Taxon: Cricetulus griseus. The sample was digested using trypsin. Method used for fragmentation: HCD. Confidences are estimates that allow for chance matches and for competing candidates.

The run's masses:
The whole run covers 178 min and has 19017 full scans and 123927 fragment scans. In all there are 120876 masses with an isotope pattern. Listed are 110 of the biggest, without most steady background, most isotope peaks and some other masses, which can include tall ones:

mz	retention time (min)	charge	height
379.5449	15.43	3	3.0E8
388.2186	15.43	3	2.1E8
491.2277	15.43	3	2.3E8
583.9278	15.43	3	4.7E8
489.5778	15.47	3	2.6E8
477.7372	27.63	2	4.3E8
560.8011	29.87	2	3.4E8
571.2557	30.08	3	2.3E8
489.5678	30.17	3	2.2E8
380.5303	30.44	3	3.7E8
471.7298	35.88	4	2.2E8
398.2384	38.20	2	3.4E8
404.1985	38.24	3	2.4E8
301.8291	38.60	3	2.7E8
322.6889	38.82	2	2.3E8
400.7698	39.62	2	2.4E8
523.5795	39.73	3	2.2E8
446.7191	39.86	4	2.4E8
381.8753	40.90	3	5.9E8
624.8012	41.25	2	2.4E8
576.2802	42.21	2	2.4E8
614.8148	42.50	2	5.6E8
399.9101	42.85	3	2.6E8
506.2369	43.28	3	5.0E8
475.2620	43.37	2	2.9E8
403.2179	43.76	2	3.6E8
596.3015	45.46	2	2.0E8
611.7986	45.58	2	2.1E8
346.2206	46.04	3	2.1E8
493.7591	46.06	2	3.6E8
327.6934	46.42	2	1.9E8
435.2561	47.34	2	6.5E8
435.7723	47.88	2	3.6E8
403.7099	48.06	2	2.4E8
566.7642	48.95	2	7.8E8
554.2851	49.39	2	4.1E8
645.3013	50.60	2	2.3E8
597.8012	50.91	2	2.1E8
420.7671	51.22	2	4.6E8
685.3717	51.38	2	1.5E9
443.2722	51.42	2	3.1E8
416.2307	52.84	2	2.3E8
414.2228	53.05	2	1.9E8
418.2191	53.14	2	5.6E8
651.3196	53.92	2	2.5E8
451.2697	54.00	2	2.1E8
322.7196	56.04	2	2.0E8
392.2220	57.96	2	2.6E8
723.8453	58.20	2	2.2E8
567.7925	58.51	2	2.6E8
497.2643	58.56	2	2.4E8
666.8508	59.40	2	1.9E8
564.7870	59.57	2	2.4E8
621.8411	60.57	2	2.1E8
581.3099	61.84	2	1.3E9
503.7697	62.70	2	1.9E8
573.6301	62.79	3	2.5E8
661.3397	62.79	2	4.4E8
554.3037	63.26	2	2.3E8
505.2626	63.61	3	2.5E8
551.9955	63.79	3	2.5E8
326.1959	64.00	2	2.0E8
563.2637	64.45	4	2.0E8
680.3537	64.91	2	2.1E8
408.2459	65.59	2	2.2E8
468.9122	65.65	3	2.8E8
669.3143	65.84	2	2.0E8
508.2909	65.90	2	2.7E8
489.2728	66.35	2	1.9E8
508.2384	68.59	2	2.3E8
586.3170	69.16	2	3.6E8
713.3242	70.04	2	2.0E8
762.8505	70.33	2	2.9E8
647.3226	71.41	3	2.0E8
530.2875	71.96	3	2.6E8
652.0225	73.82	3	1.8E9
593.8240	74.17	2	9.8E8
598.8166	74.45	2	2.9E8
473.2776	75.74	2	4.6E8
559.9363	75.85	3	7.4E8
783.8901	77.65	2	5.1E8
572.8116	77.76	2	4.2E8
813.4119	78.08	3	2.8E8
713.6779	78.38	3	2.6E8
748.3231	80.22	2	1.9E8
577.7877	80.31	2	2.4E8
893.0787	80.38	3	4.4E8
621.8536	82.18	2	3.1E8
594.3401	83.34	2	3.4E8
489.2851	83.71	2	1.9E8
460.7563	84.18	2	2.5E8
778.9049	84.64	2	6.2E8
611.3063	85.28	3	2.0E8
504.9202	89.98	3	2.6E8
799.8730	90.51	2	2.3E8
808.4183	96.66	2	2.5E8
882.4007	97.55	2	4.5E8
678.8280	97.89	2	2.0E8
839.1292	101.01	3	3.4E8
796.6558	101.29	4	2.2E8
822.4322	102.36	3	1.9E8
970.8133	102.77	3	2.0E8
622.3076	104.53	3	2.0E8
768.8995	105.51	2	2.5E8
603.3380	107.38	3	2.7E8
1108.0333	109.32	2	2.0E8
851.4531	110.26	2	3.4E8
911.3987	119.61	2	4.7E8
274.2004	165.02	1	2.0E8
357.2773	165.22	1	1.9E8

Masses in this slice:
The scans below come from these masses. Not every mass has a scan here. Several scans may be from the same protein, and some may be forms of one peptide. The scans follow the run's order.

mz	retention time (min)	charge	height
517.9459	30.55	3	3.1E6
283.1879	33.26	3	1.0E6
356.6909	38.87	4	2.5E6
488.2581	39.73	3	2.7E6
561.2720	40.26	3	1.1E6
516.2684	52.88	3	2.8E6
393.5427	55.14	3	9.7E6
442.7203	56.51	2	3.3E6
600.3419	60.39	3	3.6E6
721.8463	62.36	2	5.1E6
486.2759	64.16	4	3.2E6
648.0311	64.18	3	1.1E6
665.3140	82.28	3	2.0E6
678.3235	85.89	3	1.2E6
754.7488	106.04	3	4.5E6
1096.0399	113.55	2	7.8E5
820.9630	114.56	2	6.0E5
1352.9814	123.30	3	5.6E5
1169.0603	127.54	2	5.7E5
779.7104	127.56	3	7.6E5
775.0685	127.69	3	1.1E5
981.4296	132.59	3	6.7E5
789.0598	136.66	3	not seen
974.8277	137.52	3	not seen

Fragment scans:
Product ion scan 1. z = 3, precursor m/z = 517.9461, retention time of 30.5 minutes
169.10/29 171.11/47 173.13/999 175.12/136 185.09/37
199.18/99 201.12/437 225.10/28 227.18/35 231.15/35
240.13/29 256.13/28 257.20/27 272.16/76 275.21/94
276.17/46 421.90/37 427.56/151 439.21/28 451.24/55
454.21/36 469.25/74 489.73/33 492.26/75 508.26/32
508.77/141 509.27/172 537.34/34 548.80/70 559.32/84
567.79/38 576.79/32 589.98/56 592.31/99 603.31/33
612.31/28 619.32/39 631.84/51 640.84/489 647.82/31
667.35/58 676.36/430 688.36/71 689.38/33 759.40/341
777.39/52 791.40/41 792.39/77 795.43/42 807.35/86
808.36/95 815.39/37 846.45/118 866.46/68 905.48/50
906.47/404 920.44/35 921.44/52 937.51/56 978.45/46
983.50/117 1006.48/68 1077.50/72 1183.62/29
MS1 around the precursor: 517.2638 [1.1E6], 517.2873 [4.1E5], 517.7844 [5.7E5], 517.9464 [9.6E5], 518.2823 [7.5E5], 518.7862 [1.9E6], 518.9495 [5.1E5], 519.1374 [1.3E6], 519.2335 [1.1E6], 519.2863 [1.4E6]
Hits:
#1 SLAPSIHGHDYVKK	99%
From: DNA replication licensing factor MCM3 (Mcm3, A0A8C2LRD7)
Assigned peaks: {"y2": 275.21, "y4": 537.34, "y7": 846.45, "y8": 983.50, "y8^2+": 492.26, "y9^2+": 548.80, "y10": 1183.62, "y10^2+": 592.31, "y11^2+": 640.84, "y11^3+": 427.56, "y12^2+": 676.36, "y12^3+": 451.24, "b2": 201.12, "b3": 272.16, "y2-18": 257.20, "y12-18^2+": 667.35, "a2": 173.13, "int(AP)": 169.10, "int(PS)": 185.09, "int(APS)": 256.13}

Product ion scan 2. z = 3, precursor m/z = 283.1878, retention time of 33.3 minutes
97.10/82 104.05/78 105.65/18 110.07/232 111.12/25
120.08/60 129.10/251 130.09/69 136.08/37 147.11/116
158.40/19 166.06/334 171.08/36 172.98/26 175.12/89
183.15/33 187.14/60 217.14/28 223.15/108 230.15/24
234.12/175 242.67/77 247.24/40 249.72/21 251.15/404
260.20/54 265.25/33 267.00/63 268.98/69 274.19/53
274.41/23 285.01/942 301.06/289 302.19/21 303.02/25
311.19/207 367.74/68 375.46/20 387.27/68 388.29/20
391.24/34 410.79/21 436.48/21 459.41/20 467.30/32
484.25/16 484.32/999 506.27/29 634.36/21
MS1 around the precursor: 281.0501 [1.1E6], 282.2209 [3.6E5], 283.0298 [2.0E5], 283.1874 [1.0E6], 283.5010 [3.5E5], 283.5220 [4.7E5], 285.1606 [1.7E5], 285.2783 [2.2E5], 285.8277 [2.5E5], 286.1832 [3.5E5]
Hits:
#1 IIHPIVR	99%
From: Serine/threonine-protein kinase mTOR (Mtor, A0A9J7F8T9)
Assigned peaks: {"y1": 175.12, "y2": 274.19, "y3": 387.27, "y4": 484.32, "y4^2+": 242.67, "y5^2+": 311.19, "y6^2+": 367.74, "y4-17": 467.30, "imm H": 110.07}

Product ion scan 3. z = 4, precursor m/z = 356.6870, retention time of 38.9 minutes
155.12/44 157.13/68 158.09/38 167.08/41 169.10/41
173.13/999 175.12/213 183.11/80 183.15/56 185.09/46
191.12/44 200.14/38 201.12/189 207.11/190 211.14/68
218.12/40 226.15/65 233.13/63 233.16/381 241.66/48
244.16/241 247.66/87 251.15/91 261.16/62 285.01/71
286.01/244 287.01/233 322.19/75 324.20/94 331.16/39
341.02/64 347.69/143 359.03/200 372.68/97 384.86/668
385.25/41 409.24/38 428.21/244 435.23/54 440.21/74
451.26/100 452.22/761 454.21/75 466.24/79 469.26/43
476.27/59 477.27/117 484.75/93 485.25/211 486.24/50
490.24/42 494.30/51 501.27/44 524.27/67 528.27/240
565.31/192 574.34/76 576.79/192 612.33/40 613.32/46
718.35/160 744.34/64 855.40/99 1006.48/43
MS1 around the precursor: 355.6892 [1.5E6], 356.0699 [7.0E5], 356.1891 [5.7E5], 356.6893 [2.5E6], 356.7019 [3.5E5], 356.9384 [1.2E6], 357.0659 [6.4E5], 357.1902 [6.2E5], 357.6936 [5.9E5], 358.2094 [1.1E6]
Against scan 1, this peptide measures about 128.10 Da lighter. Shared peaks include scan 1's b2. Moved by the same mass, divided by the ion's charge: that scan's y4 to 409.24 (y3 here), y7 to 718.35 (y6 here), y8 to 855.40 (y7 here), y8^2+ to 428.21 (y7^2+ here), y9^2+ to 484.75 (y8^2+ here).
Hits:
#1 SLAPSIHGHDYVK	99%
From: DNA replication licensing factor MCM3 (Mcm3, A0A8C2LRD7)
Assigned peaks: {"y3": 409.24, "y4": 524.27, "y6": 718.35, "y7": 855.40, "y7^2+": 428.21, "y8^2+": 484.75, "y9^2+": 528.27, "y10^2+": 576.79, "y10^3+": 384.86, "b2": 201.12, "b2-18": 183.11, "a2": 173.13, "a3": 244.16, "int(PSIH)": 435.23}

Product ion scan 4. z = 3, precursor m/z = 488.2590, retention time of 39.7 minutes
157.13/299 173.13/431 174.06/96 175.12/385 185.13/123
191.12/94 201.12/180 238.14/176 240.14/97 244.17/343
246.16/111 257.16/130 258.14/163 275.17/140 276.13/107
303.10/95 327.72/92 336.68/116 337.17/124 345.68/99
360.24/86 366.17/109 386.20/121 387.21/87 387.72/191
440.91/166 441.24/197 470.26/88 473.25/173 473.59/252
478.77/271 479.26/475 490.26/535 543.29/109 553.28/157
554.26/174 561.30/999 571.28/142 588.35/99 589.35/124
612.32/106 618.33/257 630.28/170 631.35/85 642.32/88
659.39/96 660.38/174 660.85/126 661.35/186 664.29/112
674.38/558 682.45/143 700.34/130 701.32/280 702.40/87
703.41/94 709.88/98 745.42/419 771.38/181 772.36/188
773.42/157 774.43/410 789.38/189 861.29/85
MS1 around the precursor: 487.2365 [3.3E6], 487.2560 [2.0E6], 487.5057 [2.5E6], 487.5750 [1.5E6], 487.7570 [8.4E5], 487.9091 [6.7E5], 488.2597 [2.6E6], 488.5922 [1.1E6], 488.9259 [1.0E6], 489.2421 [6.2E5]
Hits:
#1 QKQDAFALASQQK	99%
From: LOW QUALITY PROTEIN: 3-ketoacyl-CoA thiolase B, peroxisomal isoform X2 (LOC100754813, A0A9J7G0A4)
Assigned peaks: {"y2": 275.17, "y4": 490.26, "y5": 561.30, "y6": 674.38, "y7": 745.42, "b2": 257.16, "b5": 571.28, "b7": 789.38, "y2-17": 258.14, "y3-17": 386.20, "y5-18": 543.29, "b2-17": 240.14, "b5-18": 553.28, "b5-17": 554.26, "b6-18": 700.34, "b6-17": 701.32, "b7-18": 771.38, "b7-17": 772.36}

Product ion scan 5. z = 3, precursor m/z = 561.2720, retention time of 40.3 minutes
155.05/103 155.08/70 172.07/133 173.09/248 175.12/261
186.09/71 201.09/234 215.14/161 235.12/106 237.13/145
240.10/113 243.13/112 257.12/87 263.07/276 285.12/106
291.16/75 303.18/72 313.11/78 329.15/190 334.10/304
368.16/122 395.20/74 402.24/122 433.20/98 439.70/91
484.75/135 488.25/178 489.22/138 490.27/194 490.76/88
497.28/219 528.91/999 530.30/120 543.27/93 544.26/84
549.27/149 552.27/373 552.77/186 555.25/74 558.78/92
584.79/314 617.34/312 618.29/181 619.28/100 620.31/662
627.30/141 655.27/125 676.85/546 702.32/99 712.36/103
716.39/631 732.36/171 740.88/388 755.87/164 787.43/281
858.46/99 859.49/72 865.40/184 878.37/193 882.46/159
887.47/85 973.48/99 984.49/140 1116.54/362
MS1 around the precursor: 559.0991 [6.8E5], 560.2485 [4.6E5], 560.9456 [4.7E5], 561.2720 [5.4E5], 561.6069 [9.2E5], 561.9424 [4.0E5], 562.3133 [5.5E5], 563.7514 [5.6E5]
Hits:
#1 GNSAVHPEC(cam)LSQVQR	99%
From: Origin recognition complex subunit 4 (ORC4, Q4U3P8)
Assigned peaks: {"y1": 175.12, "y2": 303.18, "y3": 402.24, "y4": 530.30, "y5": 617.34, "y9": 1116.54, "y9^2+": 558.78, "y10^2+": 627.30, "y11^2+": 676.85, "y12^2+": 712.36, "y13^2+": 755.87, "b2": 172.07, "y10-18^2+": 618.29, "b2-17": 155.05, "b4-17": 313.11, "int(SAVH)": 395.20}

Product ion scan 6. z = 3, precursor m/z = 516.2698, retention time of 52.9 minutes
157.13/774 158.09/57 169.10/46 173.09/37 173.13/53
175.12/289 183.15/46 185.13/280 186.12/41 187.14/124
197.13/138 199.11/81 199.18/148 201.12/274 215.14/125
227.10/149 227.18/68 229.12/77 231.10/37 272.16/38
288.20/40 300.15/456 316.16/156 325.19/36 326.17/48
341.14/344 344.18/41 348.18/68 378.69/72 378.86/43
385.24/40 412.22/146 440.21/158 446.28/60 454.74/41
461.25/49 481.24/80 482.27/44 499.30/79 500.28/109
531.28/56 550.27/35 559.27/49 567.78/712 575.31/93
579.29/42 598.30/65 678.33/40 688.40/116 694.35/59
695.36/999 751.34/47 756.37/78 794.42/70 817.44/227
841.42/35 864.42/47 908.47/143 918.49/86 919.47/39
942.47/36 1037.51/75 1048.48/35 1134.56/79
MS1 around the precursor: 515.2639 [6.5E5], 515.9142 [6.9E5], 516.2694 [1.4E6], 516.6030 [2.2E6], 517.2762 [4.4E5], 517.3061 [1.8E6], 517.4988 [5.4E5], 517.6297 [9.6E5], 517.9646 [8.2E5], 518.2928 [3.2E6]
Hits:
#1 AIDIPENVPHSQAR	99%
From: sn-1-specific diacylglycerol lipase ABHD11 (Abhd11, A0A3L7HLP5)
Assigned peaks: {"y1": 175.12, "y4": 461.25, "y5": 598.30, "y6": 695.36, "y6^2+": 348.18, "y7": 794.42, "y8": 908.47, "y8^2+": 454.74, "y9": 1037.51, "y10": 1134.56, "y10^2+": 567.78, "b2": 185.13, "b3": 300.15, "y1-17": 158.09, "y6-17": 678.33, "y10-17^2+": 559.27, "a2": 157.13, "a3": 272.16, "int(VP)": 197.13, "int(PE-28)": 199.11, "int(ID-28)": 201.12, "int(PE)": 227.10, "int(ID)": 229.12, "int(DIP)": 326.17, "int(PEN)": 341.14, "int(PENV)": 440.21}

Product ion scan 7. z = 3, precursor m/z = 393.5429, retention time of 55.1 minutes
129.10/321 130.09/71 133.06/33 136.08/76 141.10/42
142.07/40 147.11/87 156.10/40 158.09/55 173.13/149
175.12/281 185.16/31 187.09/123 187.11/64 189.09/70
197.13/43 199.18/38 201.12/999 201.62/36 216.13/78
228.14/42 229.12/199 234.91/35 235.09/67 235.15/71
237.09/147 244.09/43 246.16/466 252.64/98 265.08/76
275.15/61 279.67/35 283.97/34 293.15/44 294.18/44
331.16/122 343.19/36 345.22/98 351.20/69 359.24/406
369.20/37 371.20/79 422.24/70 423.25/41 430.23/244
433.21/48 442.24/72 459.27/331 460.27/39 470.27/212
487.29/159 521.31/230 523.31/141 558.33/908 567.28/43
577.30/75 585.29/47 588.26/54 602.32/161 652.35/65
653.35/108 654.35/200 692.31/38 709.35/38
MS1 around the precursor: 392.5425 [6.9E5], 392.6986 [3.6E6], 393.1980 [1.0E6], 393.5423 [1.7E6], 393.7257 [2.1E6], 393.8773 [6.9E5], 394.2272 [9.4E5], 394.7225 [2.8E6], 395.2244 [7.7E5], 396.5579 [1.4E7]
Hits:
#1 SKDVFDQLAR	99%
From: DNA replication licensing factor MCM3 (Mcm3, A0A8C2LRD7)
Assigned peaks: {"y1": 175.12, "y2": 246.16, "y3": 359.24, "y4": 487.29, "y5": 602.32, "b2": 216.13, "b3": 331.16, "b4": 430.23, "b5": 577.30, "y1-17": 158.09, "y4-17": 470.27, "y5-17": 585.29, "y5-17^2+": 293.15}
Likely co-fragmented peptide: MMVAGFK/2 at m/z 392.20, with y1 147.11, y3 351.20, y4 422.24, y5 521.31, y6 652.35

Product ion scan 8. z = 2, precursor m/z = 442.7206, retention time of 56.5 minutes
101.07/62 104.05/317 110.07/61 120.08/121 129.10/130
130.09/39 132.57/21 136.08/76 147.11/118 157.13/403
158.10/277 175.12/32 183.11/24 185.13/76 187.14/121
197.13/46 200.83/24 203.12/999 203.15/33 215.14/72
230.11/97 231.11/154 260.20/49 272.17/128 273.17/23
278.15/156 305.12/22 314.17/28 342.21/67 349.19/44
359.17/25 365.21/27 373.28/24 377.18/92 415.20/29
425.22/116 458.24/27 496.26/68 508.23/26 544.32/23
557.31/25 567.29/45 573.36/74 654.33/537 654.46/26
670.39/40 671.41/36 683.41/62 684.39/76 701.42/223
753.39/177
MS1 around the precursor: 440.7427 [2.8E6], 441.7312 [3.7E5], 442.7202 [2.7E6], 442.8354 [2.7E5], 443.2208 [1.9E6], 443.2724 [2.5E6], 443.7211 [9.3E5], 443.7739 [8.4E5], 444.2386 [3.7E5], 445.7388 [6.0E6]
Hits:
#1 MVSAAFMK	99%
From: DNA replication licensing factor MCM3 (Mcm3, A0A8C2LRD7)
Assigned peaks: {"y1": 147.11, "y2": 278.15, "y3": 425.22, "y4": 496.26, "y5": 567.29, "y6": 654.33, "y7": 753.39, "b2": 231.11, "y1-18": 129.10, "y1-17": 130.09, "a2": 203.12, "int(SAA)": 230.11, "int(SAAF)": 377.18, "imm M": 104.05, "imm F": 120.08}

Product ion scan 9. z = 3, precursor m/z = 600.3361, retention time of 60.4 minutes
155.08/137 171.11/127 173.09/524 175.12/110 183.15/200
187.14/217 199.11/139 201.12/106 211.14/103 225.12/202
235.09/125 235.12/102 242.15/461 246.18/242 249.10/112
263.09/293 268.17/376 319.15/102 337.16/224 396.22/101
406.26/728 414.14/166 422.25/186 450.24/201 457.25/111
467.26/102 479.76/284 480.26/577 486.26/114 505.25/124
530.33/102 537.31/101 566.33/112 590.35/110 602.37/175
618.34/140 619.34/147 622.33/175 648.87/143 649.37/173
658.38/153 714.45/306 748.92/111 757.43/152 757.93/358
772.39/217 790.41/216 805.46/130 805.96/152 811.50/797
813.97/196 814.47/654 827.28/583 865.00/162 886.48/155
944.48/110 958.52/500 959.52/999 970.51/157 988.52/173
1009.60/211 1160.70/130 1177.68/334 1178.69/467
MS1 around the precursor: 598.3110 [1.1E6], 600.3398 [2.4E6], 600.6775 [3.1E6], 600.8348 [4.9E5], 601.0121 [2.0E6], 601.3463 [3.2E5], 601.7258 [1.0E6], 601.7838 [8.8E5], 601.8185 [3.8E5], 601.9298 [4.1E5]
Hits:
#1 ATLAQHPAPTPLANAVVK	90%
From: MYG1 exonuclease isoform X1 (Myg1, G3HV49)
Assigned peaks: {"y2": 246.18, "y5": 530.33, "y7": 714.45, "y8": 811.50, "y8^2+": 406.26, "y10": 1009.60, "y12": 1177.68, "y15^2+": 757.43, "y16^2+": 813.97, "b2": 173.09, "b6": 622.33, "b8": 790.41, "b10": 988.52, "y13-18^2+": 648.87, "y13-17^2+": 649.37, "y16-17^2+": 805.46, "b2-18": 155.08, "b3-18": 268.17, "b5-18": 467.26, "b10-18": 970.51, "b10-17^2+": 486.26, "int(AQH)": 337.16, "int(LAQH)": 450.24, "int(PLANAV)": 566.33, "y16-17^2+ isotope": 805.96, "y12 isotope": 1178.69}

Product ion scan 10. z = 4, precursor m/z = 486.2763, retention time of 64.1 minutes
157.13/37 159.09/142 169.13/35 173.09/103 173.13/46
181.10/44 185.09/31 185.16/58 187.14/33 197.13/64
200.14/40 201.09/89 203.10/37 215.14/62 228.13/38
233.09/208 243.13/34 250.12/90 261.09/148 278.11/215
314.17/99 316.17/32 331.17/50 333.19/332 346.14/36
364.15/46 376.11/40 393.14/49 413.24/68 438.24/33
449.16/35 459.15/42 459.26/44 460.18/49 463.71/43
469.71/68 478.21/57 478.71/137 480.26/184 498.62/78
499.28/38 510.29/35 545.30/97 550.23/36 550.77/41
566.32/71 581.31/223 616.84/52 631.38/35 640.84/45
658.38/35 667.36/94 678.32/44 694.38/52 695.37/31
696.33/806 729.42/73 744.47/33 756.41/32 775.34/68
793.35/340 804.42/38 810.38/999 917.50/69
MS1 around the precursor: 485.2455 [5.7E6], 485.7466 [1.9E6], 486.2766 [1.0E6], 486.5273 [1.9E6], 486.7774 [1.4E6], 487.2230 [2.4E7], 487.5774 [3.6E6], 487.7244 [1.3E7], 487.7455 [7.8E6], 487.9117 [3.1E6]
Hits:
#1 AEIVPVTTTILDDKGNKK	90%
From: LOW QUALITY PROTEIN: 3-ketoacyl-CoA thiolase B, peroxisomal isoform X2 (LOC100754813, A0A9J7G0A4)
Assigned peaks: {"y7": 804.42, "y8": 917.50, "y8^2+": 459.26, "y10^2+": 566.32, "y11^2+": 616.84, "y12^2+": 667.36, "b2": 201.09, "b3": 314.17, "b4": 413.24, "b5": 510.29, "a2": 173.09}

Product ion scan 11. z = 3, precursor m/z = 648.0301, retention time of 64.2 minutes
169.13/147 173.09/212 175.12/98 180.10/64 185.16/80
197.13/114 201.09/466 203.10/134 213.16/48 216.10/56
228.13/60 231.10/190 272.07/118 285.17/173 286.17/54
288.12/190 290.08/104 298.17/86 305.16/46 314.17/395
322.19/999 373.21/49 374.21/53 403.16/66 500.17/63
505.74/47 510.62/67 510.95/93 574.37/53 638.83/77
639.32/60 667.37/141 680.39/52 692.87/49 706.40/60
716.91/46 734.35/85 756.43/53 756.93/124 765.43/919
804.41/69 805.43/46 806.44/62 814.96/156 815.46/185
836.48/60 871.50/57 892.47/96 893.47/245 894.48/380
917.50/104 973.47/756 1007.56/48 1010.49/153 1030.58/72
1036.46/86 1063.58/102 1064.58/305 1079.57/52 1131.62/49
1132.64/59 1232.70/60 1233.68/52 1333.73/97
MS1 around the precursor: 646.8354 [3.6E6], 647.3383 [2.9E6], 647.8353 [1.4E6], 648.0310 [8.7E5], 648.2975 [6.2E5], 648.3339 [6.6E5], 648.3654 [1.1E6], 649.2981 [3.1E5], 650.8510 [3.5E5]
The same neutral mass as scan 10, in a different charge state and at about the same time. The peaks in common include that scan's b2, b3, y7, y8 and y12^2+.
Hits:
#1 AEIVPVTTTILDDKGNKK	99%
From: LOW QUALITY PROTEIN: 3-ketoacyl-CoA thiolase B, peroxisomal isoform X2 (LOC100754813, A0A9J7G0A4)
Assigned peaks: {"y5": 574.37, "y7": 804.41, "y8": 917.50, "y9": 1030.58, "y10": 1131.62, "y11": 1232.70, "y12": 1333.73, "y12^2+": 667.37, "y13^2+": 716.91, "y14^2+": 765.43, "y15^2+": 814.96, "y16^2+": 871.50, "b2": 201.09, "b3": 314.17, "y14-18^2+": 756.43, "y14-17^2+": 756.93, "y15-17^2+": 806.44, "b9-18": 894.48, "b10-18": 1007.56, "a2": 173.09, "a3": 286.17, "int(PVT)": 298.17, "y15^2+ isotope": 815.46}

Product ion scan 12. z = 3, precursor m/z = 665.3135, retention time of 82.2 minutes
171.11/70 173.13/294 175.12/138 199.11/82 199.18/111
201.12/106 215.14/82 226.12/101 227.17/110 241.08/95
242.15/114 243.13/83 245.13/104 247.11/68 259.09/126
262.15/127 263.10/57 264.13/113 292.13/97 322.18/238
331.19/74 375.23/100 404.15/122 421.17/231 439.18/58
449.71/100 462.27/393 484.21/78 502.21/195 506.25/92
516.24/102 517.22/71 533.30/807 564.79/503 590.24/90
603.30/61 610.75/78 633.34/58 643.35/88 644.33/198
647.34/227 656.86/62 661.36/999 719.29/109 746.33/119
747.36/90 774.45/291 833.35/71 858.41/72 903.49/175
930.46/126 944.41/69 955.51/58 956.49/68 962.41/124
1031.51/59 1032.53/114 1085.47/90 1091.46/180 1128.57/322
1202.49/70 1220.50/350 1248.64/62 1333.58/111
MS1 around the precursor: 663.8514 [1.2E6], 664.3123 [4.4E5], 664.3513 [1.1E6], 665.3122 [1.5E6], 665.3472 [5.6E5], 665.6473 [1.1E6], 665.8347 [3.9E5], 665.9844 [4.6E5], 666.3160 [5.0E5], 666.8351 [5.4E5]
Hits:
#1 DKEEPFSEEEIQASLSR	99%
From: DNA replication licensing factor MCM3 (Mcm3, A0A8C2LRD7)
Assigned peaks: {"y1": 175.12, "y2": 262.15, "y3": 375.23, "y4": 462.27, "y5": 533.30, "y6": 661.36, "y6^2+": 331.19, "y7": 774.45, "y8": 903.49, "y9": 1032.53, "b4": 502.21, "b6": 746.33, "b8": 962.41, "b9": 1091.46, "b10": 1220.50, "b10^2+": 610.75, "b11": 1333.58, "y2-17": 245.13, "y6-18": 643.35, "y6-17": 644.33, "y6-18^2+": 322.18, "b2-18": 226.12, "b4-18": 484.21, "b8-18": 944.41, "b10-18": 1202.49, "int(SL-28)": 173.13, "int(SL)": 201.12, "int(EI-28)": 215.14, "int(EE-18)": 241.08, "int(IQ)": 242.15, "int(EI)": 243.13, "int(EE)": 259.09, "int(PFSEEE)": 719.29}

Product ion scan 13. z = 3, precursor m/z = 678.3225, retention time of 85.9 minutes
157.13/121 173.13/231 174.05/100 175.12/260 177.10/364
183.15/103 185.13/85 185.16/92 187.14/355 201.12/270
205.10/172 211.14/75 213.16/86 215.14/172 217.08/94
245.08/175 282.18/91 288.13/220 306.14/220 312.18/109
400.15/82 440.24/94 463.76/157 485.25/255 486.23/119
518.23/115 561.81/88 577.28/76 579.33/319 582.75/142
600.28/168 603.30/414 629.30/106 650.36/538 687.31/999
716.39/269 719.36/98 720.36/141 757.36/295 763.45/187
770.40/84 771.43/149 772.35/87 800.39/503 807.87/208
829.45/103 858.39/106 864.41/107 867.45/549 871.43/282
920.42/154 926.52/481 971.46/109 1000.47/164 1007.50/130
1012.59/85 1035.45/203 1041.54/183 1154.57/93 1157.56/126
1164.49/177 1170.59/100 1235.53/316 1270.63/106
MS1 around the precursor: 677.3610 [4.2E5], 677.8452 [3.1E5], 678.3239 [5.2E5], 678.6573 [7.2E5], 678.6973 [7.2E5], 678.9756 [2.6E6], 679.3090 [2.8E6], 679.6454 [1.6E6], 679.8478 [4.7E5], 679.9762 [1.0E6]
Hits:
#1 GFTLADEEEDPLIYQHR	99%
From: Serine/threonine-protein kinase mTOR (Mtor, A0A9J7F8T9)
Assigned peaks: {"y1": 175.12, "y2": 312.18, "y3": 440.24, "y4": 603.30, "y5": 716.39, "y6": 829.45, "y7": 926.52, "y7^2+": 463.76, "y8": 1041.54, "y9": 1170.59, "y12^2+": 772.35, "y13^2+": 807.87, "y14^2+": 864.41, "b2": 205.10, "b3": 306.14, "y9-17^2+": 577.28, "b3-18": 288.13, "a2": 177.10}
Likely co-fragmented peptide: AFTHTAQYDEAISDYFR/3 at m/z 678.97, with y3 485.25, y4 600.28, b6 629.30, y5 687.31, b7 757.36, y6 800.39, y7 871.43, b8 920.42, y8 1000.47, b9 1035.45, b10 1164.49, b11 1235.53

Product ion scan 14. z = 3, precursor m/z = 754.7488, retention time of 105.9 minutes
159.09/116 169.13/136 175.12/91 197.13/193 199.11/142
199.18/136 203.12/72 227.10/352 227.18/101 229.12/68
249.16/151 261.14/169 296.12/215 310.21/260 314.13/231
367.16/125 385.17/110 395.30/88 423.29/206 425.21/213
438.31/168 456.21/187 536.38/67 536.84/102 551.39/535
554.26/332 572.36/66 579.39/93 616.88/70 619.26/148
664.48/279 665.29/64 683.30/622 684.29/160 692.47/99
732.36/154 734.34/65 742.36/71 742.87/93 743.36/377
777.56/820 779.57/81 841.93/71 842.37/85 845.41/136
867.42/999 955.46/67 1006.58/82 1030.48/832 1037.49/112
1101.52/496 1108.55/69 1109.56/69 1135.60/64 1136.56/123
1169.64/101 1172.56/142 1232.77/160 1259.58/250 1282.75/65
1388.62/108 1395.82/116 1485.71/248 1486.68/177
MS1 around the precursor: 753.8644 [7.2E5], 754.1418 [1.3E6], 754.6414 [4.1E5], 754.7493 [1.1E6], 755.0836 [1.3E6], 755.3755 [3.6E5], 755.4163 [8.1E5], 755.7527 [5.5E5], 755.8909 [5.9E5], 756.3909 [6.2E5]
Hits:
#1 IIKPVLIPESAAYIAEEYSR	99%
From: DNA replication licensing factor MCM3 (Mcm3, A0A8C2LRD7)
Assigned peaks: {"y1": 175.12, "y3": 425.21, "y4": 554.26, "y5": 683.30, "y7": 867.42, "y8": 1030.48, "y9": 1101.52, "y10": 1172.56, "y11": 1259.58, "y12": 1388.62, "y13": 1485.71, "y13^2+": 743.36, "b2": 227.18, "b5": 551.39, "b6": 664.48, "b7": 777.56, "b12": 1232.77, "b12^2+": 616.88, "b13": 1395.82, "y5-18": 665.29, "y13-18^2+": 734.34, "b3-18^2+": 169.13, "b10-18^2+": 536.84, "b11-18^2+": 572.36, "a2": 199.18, "int(PV)": 197.13, "int(PE-28)": 199.11, "int(PE)": 227.10, "int(PES-18)": 296.12, "int(PVL)": 310.21, "int(PES)": 314.13, "int(PESA)": 385.17, "int(PVLI)": 423.29, "int(IKPV)": 438.31, "int(PESAA)": 456.21}

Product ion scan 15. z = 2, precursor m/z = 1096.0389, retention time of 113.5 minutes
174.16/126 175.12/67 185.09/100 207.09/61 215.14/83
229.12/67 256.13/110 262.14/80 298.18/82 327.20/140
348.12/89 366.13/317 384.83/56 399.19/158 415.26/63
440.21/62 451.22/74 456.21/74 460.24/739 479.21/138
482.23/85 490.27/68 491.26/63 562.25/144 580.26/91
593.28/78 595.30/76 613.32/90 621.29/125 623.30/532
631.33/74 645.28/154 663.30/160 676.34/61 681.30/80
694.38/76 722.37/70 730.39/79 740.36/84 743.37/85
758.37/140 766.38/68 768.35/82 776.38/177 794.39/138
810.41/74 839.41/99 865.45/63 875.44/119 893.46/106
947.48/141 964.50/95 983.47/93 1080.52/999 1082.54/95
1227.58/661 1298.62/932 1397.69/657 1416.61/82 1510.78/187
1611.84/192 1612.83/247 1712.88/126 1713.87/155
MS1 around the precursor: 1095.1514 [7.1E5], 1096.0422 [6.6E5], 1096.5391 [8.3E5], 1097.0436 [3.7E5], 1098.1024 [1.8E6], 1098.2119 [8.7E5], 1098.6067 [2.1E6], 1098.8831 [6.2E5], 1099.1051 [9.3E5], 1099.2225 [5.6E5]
Hits:
#1 YSDLTTLVAFPSSSVYPTKD	99%
From: DNA replication licensing factor MCM3 (Mcm3, A0A8C2LRD7)
Assigned peaks: {"y2": 262.14, "y4": 460.24, "y5": 623.30, "y6": 722.37, "y9": 983.47, "y10": 1080.52, "y11": 1227.58, "y12": 1298.62, "y13": 1397.69, "y14": 1510.78, "y15": 1611.84, "y16": 1712.88, "b3": 366.13, "b4": 479.21, "b5": 580.26, "b6": 681.30, "b7": 794.39, "b8": 893.46, "b9": 964.50, "b3-18": 348.12, "b5-18": 562.25, "b6-18": 663.30, "b7-18": 776.38, "b8-18": 875.44, "b16-18": 1713.87, "a4": 451.22, "int(PS)": 185.09, "int(LT)": 215.14, "int(DL)": 229.12, "int(PTK)": 327.20, "int(TTLV)": 415.26, "int(PSSSVY)": 621.29}

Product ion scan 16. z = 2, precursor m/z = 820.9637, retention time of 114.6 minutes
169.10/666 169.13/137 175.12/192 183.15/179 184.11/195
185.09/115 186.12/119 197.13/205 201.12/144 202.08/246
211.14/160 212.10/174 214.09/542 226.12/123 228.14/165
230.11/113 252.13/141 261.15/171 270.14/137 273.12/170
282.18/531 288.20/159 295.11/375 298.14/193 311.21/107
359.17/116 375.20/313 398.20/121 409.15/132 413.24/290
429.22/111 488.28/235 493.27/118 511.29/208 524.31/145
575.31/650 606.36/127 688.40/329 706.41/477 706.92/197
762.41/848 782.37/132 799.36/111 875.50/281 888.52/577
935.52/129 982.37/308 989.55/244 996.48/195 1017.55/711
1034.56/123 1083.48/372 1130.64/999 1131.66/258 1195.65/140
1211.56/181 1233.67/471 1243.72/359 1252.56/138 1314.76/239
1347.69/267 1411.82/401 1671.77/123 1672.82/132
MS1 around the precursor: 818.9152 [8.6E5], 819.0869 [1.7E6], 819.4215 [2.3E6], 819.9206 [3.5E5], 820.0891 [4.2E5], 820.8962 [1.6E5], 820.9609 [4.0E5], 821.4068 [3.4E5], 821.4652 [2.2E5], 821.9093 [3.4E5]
Hits:
#1 GATPAILESLISINNK	99%
From: Serine/threonine-protein kinase mTOR (Mtor, A0A9J7F8T9)
Assigned peaks: {"y2": 261.15, "y3": 375.20, "y4": 488.28, "y5": 575.31, "y6": 688.40, "y8": 888.52, "y9": 1017.55, "y10": 1130.64, "y11": 1243.72, "y12": 1314.76, "y13": 1411.82, "y13^2+": 706.41, "b3": 230.11, "b5": 398.20, "b6": 511.29, "b3-18": 212.10, "b6-18": 493.27, "b7-18": 606.36, "b10-18": 935.52, "int(ATP-18)": 252.13, "int(ATP)": 270.14, "int(PAI)": 282.18, "int(PAILE)": 524.31}

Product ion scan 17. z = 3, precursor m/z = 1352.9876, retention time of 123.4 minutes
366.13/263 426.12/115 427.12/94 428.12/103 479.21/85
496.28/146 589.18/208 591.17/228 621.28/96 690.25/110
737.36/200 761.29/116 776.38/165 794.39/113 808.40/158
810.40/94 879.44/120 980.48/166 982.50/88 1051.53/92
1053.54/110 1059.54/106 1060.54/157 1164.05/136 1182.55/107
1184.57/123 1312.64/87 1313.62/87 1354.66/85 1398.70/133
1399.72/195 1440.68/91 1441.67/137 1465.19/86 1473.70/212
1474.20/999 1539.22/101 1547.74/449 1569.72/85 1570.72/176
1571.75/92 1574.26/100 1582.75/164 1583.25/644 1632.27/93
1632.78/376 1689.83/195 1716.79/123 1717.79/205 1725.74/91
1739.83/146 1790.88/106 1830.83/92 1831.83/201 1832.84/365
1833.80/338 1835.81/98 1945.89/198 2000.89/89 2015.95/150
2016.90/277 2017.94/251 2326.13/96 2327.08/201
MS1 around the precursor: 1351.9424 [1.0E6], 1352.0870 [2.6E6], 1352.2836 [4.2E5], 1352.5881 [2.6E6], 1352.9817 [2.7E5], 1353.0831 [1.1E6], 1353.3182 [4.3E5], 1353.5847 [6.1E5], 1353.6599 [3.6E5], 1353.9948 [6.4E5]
Relative to scan 15, this peptide measures about 1865.88 Da heavier. Shared peaks include that scan's b3, b4 and b7. Shifted by that mass: scan 15's y4 to 2326.13 (y20 here).
Hits:
#1 YSDLTTLVAFPSSSVYPTKDEENNPLETEYGLSVYK	90%
From: DNA replication licensing factor MCM3 (Mcm3, A0A8C2LRD7)
Assigned peaks: {"y4": 496.28, "y9": 1059.54, "y12": 1398.70, "y20": 2326.13, "y26^2+": 1473.70, "y28^2+": 1582.75, "y29^2+": 1632.27, "b3": 366.13, "b4": 479.21, "b7": 794.39, "y26-17^2+": 1465.19, "y28-17^2+": 1574.26, "b7-18": 776.38, "y12 isotope": 1399.72}

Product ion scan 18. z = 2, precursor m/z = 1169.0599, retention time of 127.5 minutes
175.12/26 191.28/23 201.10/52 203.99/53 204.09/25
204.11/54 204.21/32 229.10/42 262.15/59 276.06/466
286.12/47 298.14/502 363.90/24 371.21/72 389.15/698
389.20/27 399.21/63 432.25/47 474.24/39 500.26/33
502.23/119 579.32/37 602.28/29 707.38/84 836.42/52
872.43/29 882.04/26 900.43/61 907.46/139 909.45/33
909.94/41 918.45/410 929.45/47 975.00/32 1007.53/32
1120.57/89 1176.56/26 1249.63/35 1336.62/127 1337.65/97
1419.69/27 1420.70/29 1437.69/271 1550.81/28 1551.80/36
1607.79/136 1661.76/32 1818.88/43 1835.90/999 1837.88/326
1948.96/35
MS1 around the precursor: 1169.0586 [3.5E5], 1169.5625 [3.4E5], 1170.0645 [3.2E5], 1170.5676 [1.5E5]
Hits:
#1 DC(cam)LIPMGITSENVAEQFGISR	99%
From: LOW QUALITY PROTEIN: 3-ketoacyl-CoA thiolase B, peroxisomal isoform X2 (LOC100754813, A0A9J7G0A4)
Assigned peaks: {"y1": 175.12, "y2": 262.15, "y4": 432.25, "y5": 579.32, "y6": 707.38, "y7": 836.42, "y8": 907.46, "y10": 1120.57, "y11": 1249.63, "y13": 1437.69, "y15": 1607.79, "y17": 1835.90, "y17^2+": 918.45, "y18": 1948.96, "y18^2+": 975.00, "b2": 276.06, "b3": 389.15, "b4": 502.23, "b8": 900.43, "y13-18": 1419.69, "y17-17": 1818.88, "y17-18^2+": 909.45, "y17-17^2+": 909.94, "a4": 474.24, "int(PM-28)": 201.10, "int(PM)": 229.10, "int(PMG)": 286.12, "int(IPMG)": 399.21, "int(PMGIT)": 500.26, "y13-18 isotope": 1420.70}

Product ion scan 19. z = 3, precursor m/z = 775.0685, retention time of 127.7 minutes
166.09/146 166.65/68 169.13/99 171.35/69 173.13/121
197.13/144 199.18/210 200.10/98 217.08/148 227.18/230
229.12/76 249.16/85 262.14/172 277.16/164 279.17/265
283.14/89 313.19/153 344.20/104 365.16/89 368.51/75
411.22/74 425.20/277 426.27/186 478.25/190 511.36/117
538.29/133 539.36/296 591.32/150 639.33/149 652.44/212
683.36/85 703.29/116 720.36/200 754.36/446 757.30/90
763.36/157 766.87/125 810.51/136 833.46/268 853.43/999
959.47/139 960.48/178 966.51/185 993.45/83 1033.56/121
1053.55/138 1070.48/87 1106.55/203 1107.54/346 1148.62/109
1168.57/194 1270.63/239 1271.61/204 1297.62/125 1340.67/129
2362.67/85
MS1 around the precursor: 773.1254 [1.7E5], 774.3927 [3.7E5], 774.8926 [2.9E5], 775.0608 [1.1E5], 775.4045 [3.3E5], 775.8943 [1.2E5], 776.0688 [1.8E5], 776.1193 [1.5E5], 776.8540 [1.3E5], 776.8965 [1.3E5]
Hits:
#1 LLAQLLGTSEEDSIVDTLYDK	99%
From: MYG1 exonuclease isoform X1 (Myg1, G3HV49)
Assigned peaks: {"y2": 262.14, "y3": 425.20, "y4": 538.29, "y5": 639.33, "y6": 754.36, "y7": 853.43, "y8": 966.51, "y9": 1053.55, "y10": 1168.57, "y11": 1297.62, "b2": 227.18, "b4": 426.27, "b5": 539.36, "b6": 652.44, "b8": 810.51, "b13-17": 1340.67, "a2": 199.18, "int(AQ)": 200.10, "int(SE)": 217.08, "int(LY-28)": 249.16, "int(LY)": 277.16, "int(LAQ)": 313.19}

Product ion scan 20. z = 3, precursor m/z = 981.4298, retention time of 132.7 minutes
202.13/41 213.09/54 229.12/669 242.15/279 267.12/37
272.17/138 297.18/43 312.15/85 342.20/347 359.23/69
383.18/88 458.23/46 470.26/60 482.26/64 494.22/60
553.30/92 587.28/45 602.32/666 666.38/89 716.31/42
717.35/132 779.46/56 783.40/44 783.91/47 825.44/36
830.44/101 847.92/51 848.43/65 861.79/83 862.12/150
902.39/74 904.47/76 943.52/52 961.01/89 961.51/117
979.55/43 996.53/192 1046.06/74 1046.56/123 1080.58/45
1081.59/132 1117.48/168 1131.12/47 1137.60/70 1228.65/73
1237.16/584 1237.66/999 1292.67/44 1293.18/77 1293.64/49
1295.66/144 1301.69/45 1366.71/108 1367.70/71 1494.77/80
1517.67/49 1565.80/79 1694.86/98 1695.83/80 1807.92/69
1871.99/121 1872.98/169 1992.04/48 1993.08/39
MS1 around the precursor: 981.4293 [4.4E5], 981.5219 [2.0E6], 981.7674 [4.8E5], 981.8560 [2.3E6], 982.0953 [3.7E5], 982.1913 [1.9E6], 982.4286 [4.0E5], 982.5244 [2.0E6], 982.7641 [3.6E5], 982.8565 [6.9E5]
Hits:
#1 MYENFVEEVDAVDNGISQWEEGEPR	90%
From: MYG1 exonuclease isoform X1 (Myg1, G3HV49)
Assigned peaks: {"y2": 272.17, "y4": 458.23, "y5": 587.28, "y6": 716.31, "y7": 902.39, "y9": 1117.48, "a2": 267.12}

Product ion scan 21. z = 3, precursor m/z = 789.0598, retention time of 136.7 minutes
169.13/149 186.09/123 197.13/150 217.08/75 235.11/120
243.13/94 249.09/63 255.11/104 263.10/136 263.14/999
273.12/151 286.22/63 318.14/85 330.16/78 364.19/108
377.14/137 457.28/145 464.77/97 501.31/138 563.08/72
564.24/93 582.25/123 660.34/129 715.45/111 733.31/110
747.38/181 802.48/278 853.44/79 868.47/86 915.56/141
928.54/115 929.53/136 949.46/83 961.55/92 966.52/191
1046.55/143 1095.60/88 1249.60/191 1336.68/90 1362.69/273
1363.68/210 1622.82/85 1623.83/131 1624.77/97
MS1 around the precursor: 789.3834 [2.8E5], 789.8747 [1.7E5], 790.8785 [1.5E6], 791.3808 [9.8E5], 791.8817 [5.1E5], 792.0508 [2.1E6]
Hits:
#1 ANSC(cam)PVIFILDEFDLFAHQK isolated at M+1	90%
From: Origin recognition complex subunit 4 (ORC4, Q4U3P8)
Assigned peaks: {"y10": 1249.60, "y11": 1362.69, "y13": 1622.82, "y14^2+": 868.47, "y16^2+": 966.52, "y17^2+": 1046.55, "b2": 186.09, "b3": 273.12, "b3-18": 255.11, "y13 isotope": 1623.83}

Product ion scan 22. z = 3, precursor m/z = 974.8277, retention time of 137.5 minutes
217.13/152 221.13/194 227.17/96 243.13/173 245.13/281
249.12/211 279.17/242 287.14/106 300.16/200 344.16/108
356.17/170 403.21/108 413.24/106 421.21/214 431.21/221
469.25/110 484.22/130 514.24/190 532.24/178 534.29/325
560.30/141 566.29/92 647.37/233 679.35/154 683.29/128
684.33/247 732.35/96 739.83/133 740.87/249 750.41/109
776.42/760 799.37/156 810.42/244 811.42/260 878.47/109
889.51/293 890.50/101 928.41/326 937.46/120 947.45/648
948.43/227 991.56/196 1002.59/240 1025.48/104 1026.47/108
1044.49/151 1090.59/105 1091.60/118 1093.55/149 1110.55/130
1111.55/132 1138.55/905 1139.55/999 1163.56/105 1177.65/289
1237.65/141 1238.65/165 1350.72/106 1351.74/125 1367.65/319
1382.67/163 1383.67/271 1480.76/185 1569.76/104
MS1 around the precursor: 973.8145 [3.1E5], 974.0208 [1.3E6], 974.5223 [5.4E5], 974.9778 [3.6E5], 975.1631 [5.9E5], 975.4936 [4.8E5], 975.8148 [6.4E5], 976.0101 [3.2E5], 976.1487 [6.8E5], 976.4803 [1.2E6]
Hits:
#1 (ac)-MLGTGPAVATASSATSSNVSVLQQFASGLK	60%
#2 something unlisted	40%
From: Serine/threonine-protein kinase mTOR (Mtor, A0A9J7F8T9), if the peptide is right
Assigned peaks: {"y7": 750.41, "y8": 878.47, "y9": 991.56, "y11": 1177.65, "b2": 287.14, "b3": 344.16, "b5-18": 484.22}

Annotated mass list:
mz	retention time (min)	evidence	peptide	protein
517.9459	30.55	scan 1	SLAPSIHGHDYVKK	Mcm3
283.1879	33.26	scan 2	IIHPIVR	Mtor
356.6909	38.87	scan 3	SLAPSIHGHDYVK	Mcm3
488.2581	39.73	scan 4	QKQDAFALASQQK	LOW QUALITY PROTEIN: 3-ketoacyl-CoA thiolase B, peroxisomal isoform X2 (A0A9J7G0A4)
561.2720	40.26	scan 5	GNSAVHPEC(cam)LSQVQR	ORC4
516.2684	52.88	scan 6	AIDIPENVPHSQAR	Abhd11
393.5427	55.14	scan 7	SKDVFDQLAR	Mcm3
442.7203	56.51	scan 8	MVSAAFMK	Mcm3
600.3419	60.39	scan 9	ATLAQHPAPTPLANAVVK	Myg1
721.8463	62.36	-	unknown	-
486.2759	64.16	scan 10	AEIVPVTTTILDDKGNKK	LOW QUALITY PROTEIN: 3-ketoacyl-CoA thiolase B, peroxisomal isoform X2 (A0A9J7G0A4)
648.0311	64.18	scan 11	AEIVPVTTTILDDKGNKK	LOW QUALITY PROTEIN: 3-ketoacyl-CoA thiolase B, peroxisomal isoform X2 (A0A9J7G0A4)
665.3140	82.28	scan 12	DKEEPFSEEEIQASLSR	Mcm3
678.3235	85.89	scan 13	GFTLADEEEDPLIYQHR	Mtor
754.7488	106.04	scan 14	IIKPVLIPESAAYIAEEYSR	Mcm3
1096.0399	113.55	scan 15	YSDLTTLVAFPSSSVYPTKD	Mcm3
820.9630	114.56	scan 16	GATPAILESLISINNK	Mtor
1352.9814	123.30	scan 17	YSDLTTLVAFPSSSVYPTKDEENNPLETEYGLSVYK	Mcm3
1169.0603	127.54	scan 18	DC(cam)LIPMGITSENVAEQFGISR	LOW QUALITY PROTEIN: 3-ketoacyl-CoA thiolase B, peroxisomal isoform X2 (A0A9J7G0A4)
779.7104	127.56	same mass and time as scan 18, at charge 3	DC(cam)LIPMGITSENVAEQFGISR	LOW QUALITY PROTEIN: 3-ketoacyl-CoA thiolase B, peroxisomal isoform X2 (A0A9J7G0A4)
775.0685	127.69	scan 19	LLAQLLGTSEEDSIVDTLYDK	Myg1
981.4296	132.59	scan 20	MYENFVEEVDAVDNGISQWEEGEPR	Myg1
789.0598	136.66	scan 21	ANSC(cam)PVIFILDEFDLFAHQK isolated at M+1	ORC4
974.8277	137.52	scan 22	(ac)-MLGTGPAVATASSATSSNVSVLQQFASGLK (uncertain)	Mtor, if the peptide is right

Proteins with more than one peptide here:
- Scans 1, 3, 7, 8, 12, 14, 15 and 17: 8 peptides of DNA replication licensing factor MCM3 (Mcm3, A0A8C2LRD7). These scans cover residues 159-194, 292-315, 562-569, 577-596 and 774-790 of its 807 residues.
- Scans 2, 13 and 16: 3 peptides of Serine/threonine-protein kinase mTOR (Mtor, A0A9J7F8T9). These scans cover residues 1155-1161, 1219-1235 and 1407-1422 of its 2549 residues. Scan 22 may belong here too.
- Scans 4, 10, 11 and 18: 3 peptides of LOW QUALITY PROTEIN: 3-ketoacyl-CoA thiolase B, peroxisomal isoform X2 (LOC100754813, A0A9J7G0A4). These scans cover residues 176-209 and 221-238 of its 424 residues.
- Scans 5 and 21: 2 peptides of Origin recognition complex subunit 4 (ORC4, Q4U3P8). These scans cover residues 8-22 and 149-168 of its 436 residues.
- Scans 9, 19 and 20: 3 peptides of MYG1 exonuclease isoform X1 (Myg1, G3HV49). These scans cover residues 143-188 and 364-381 of its 381 residues.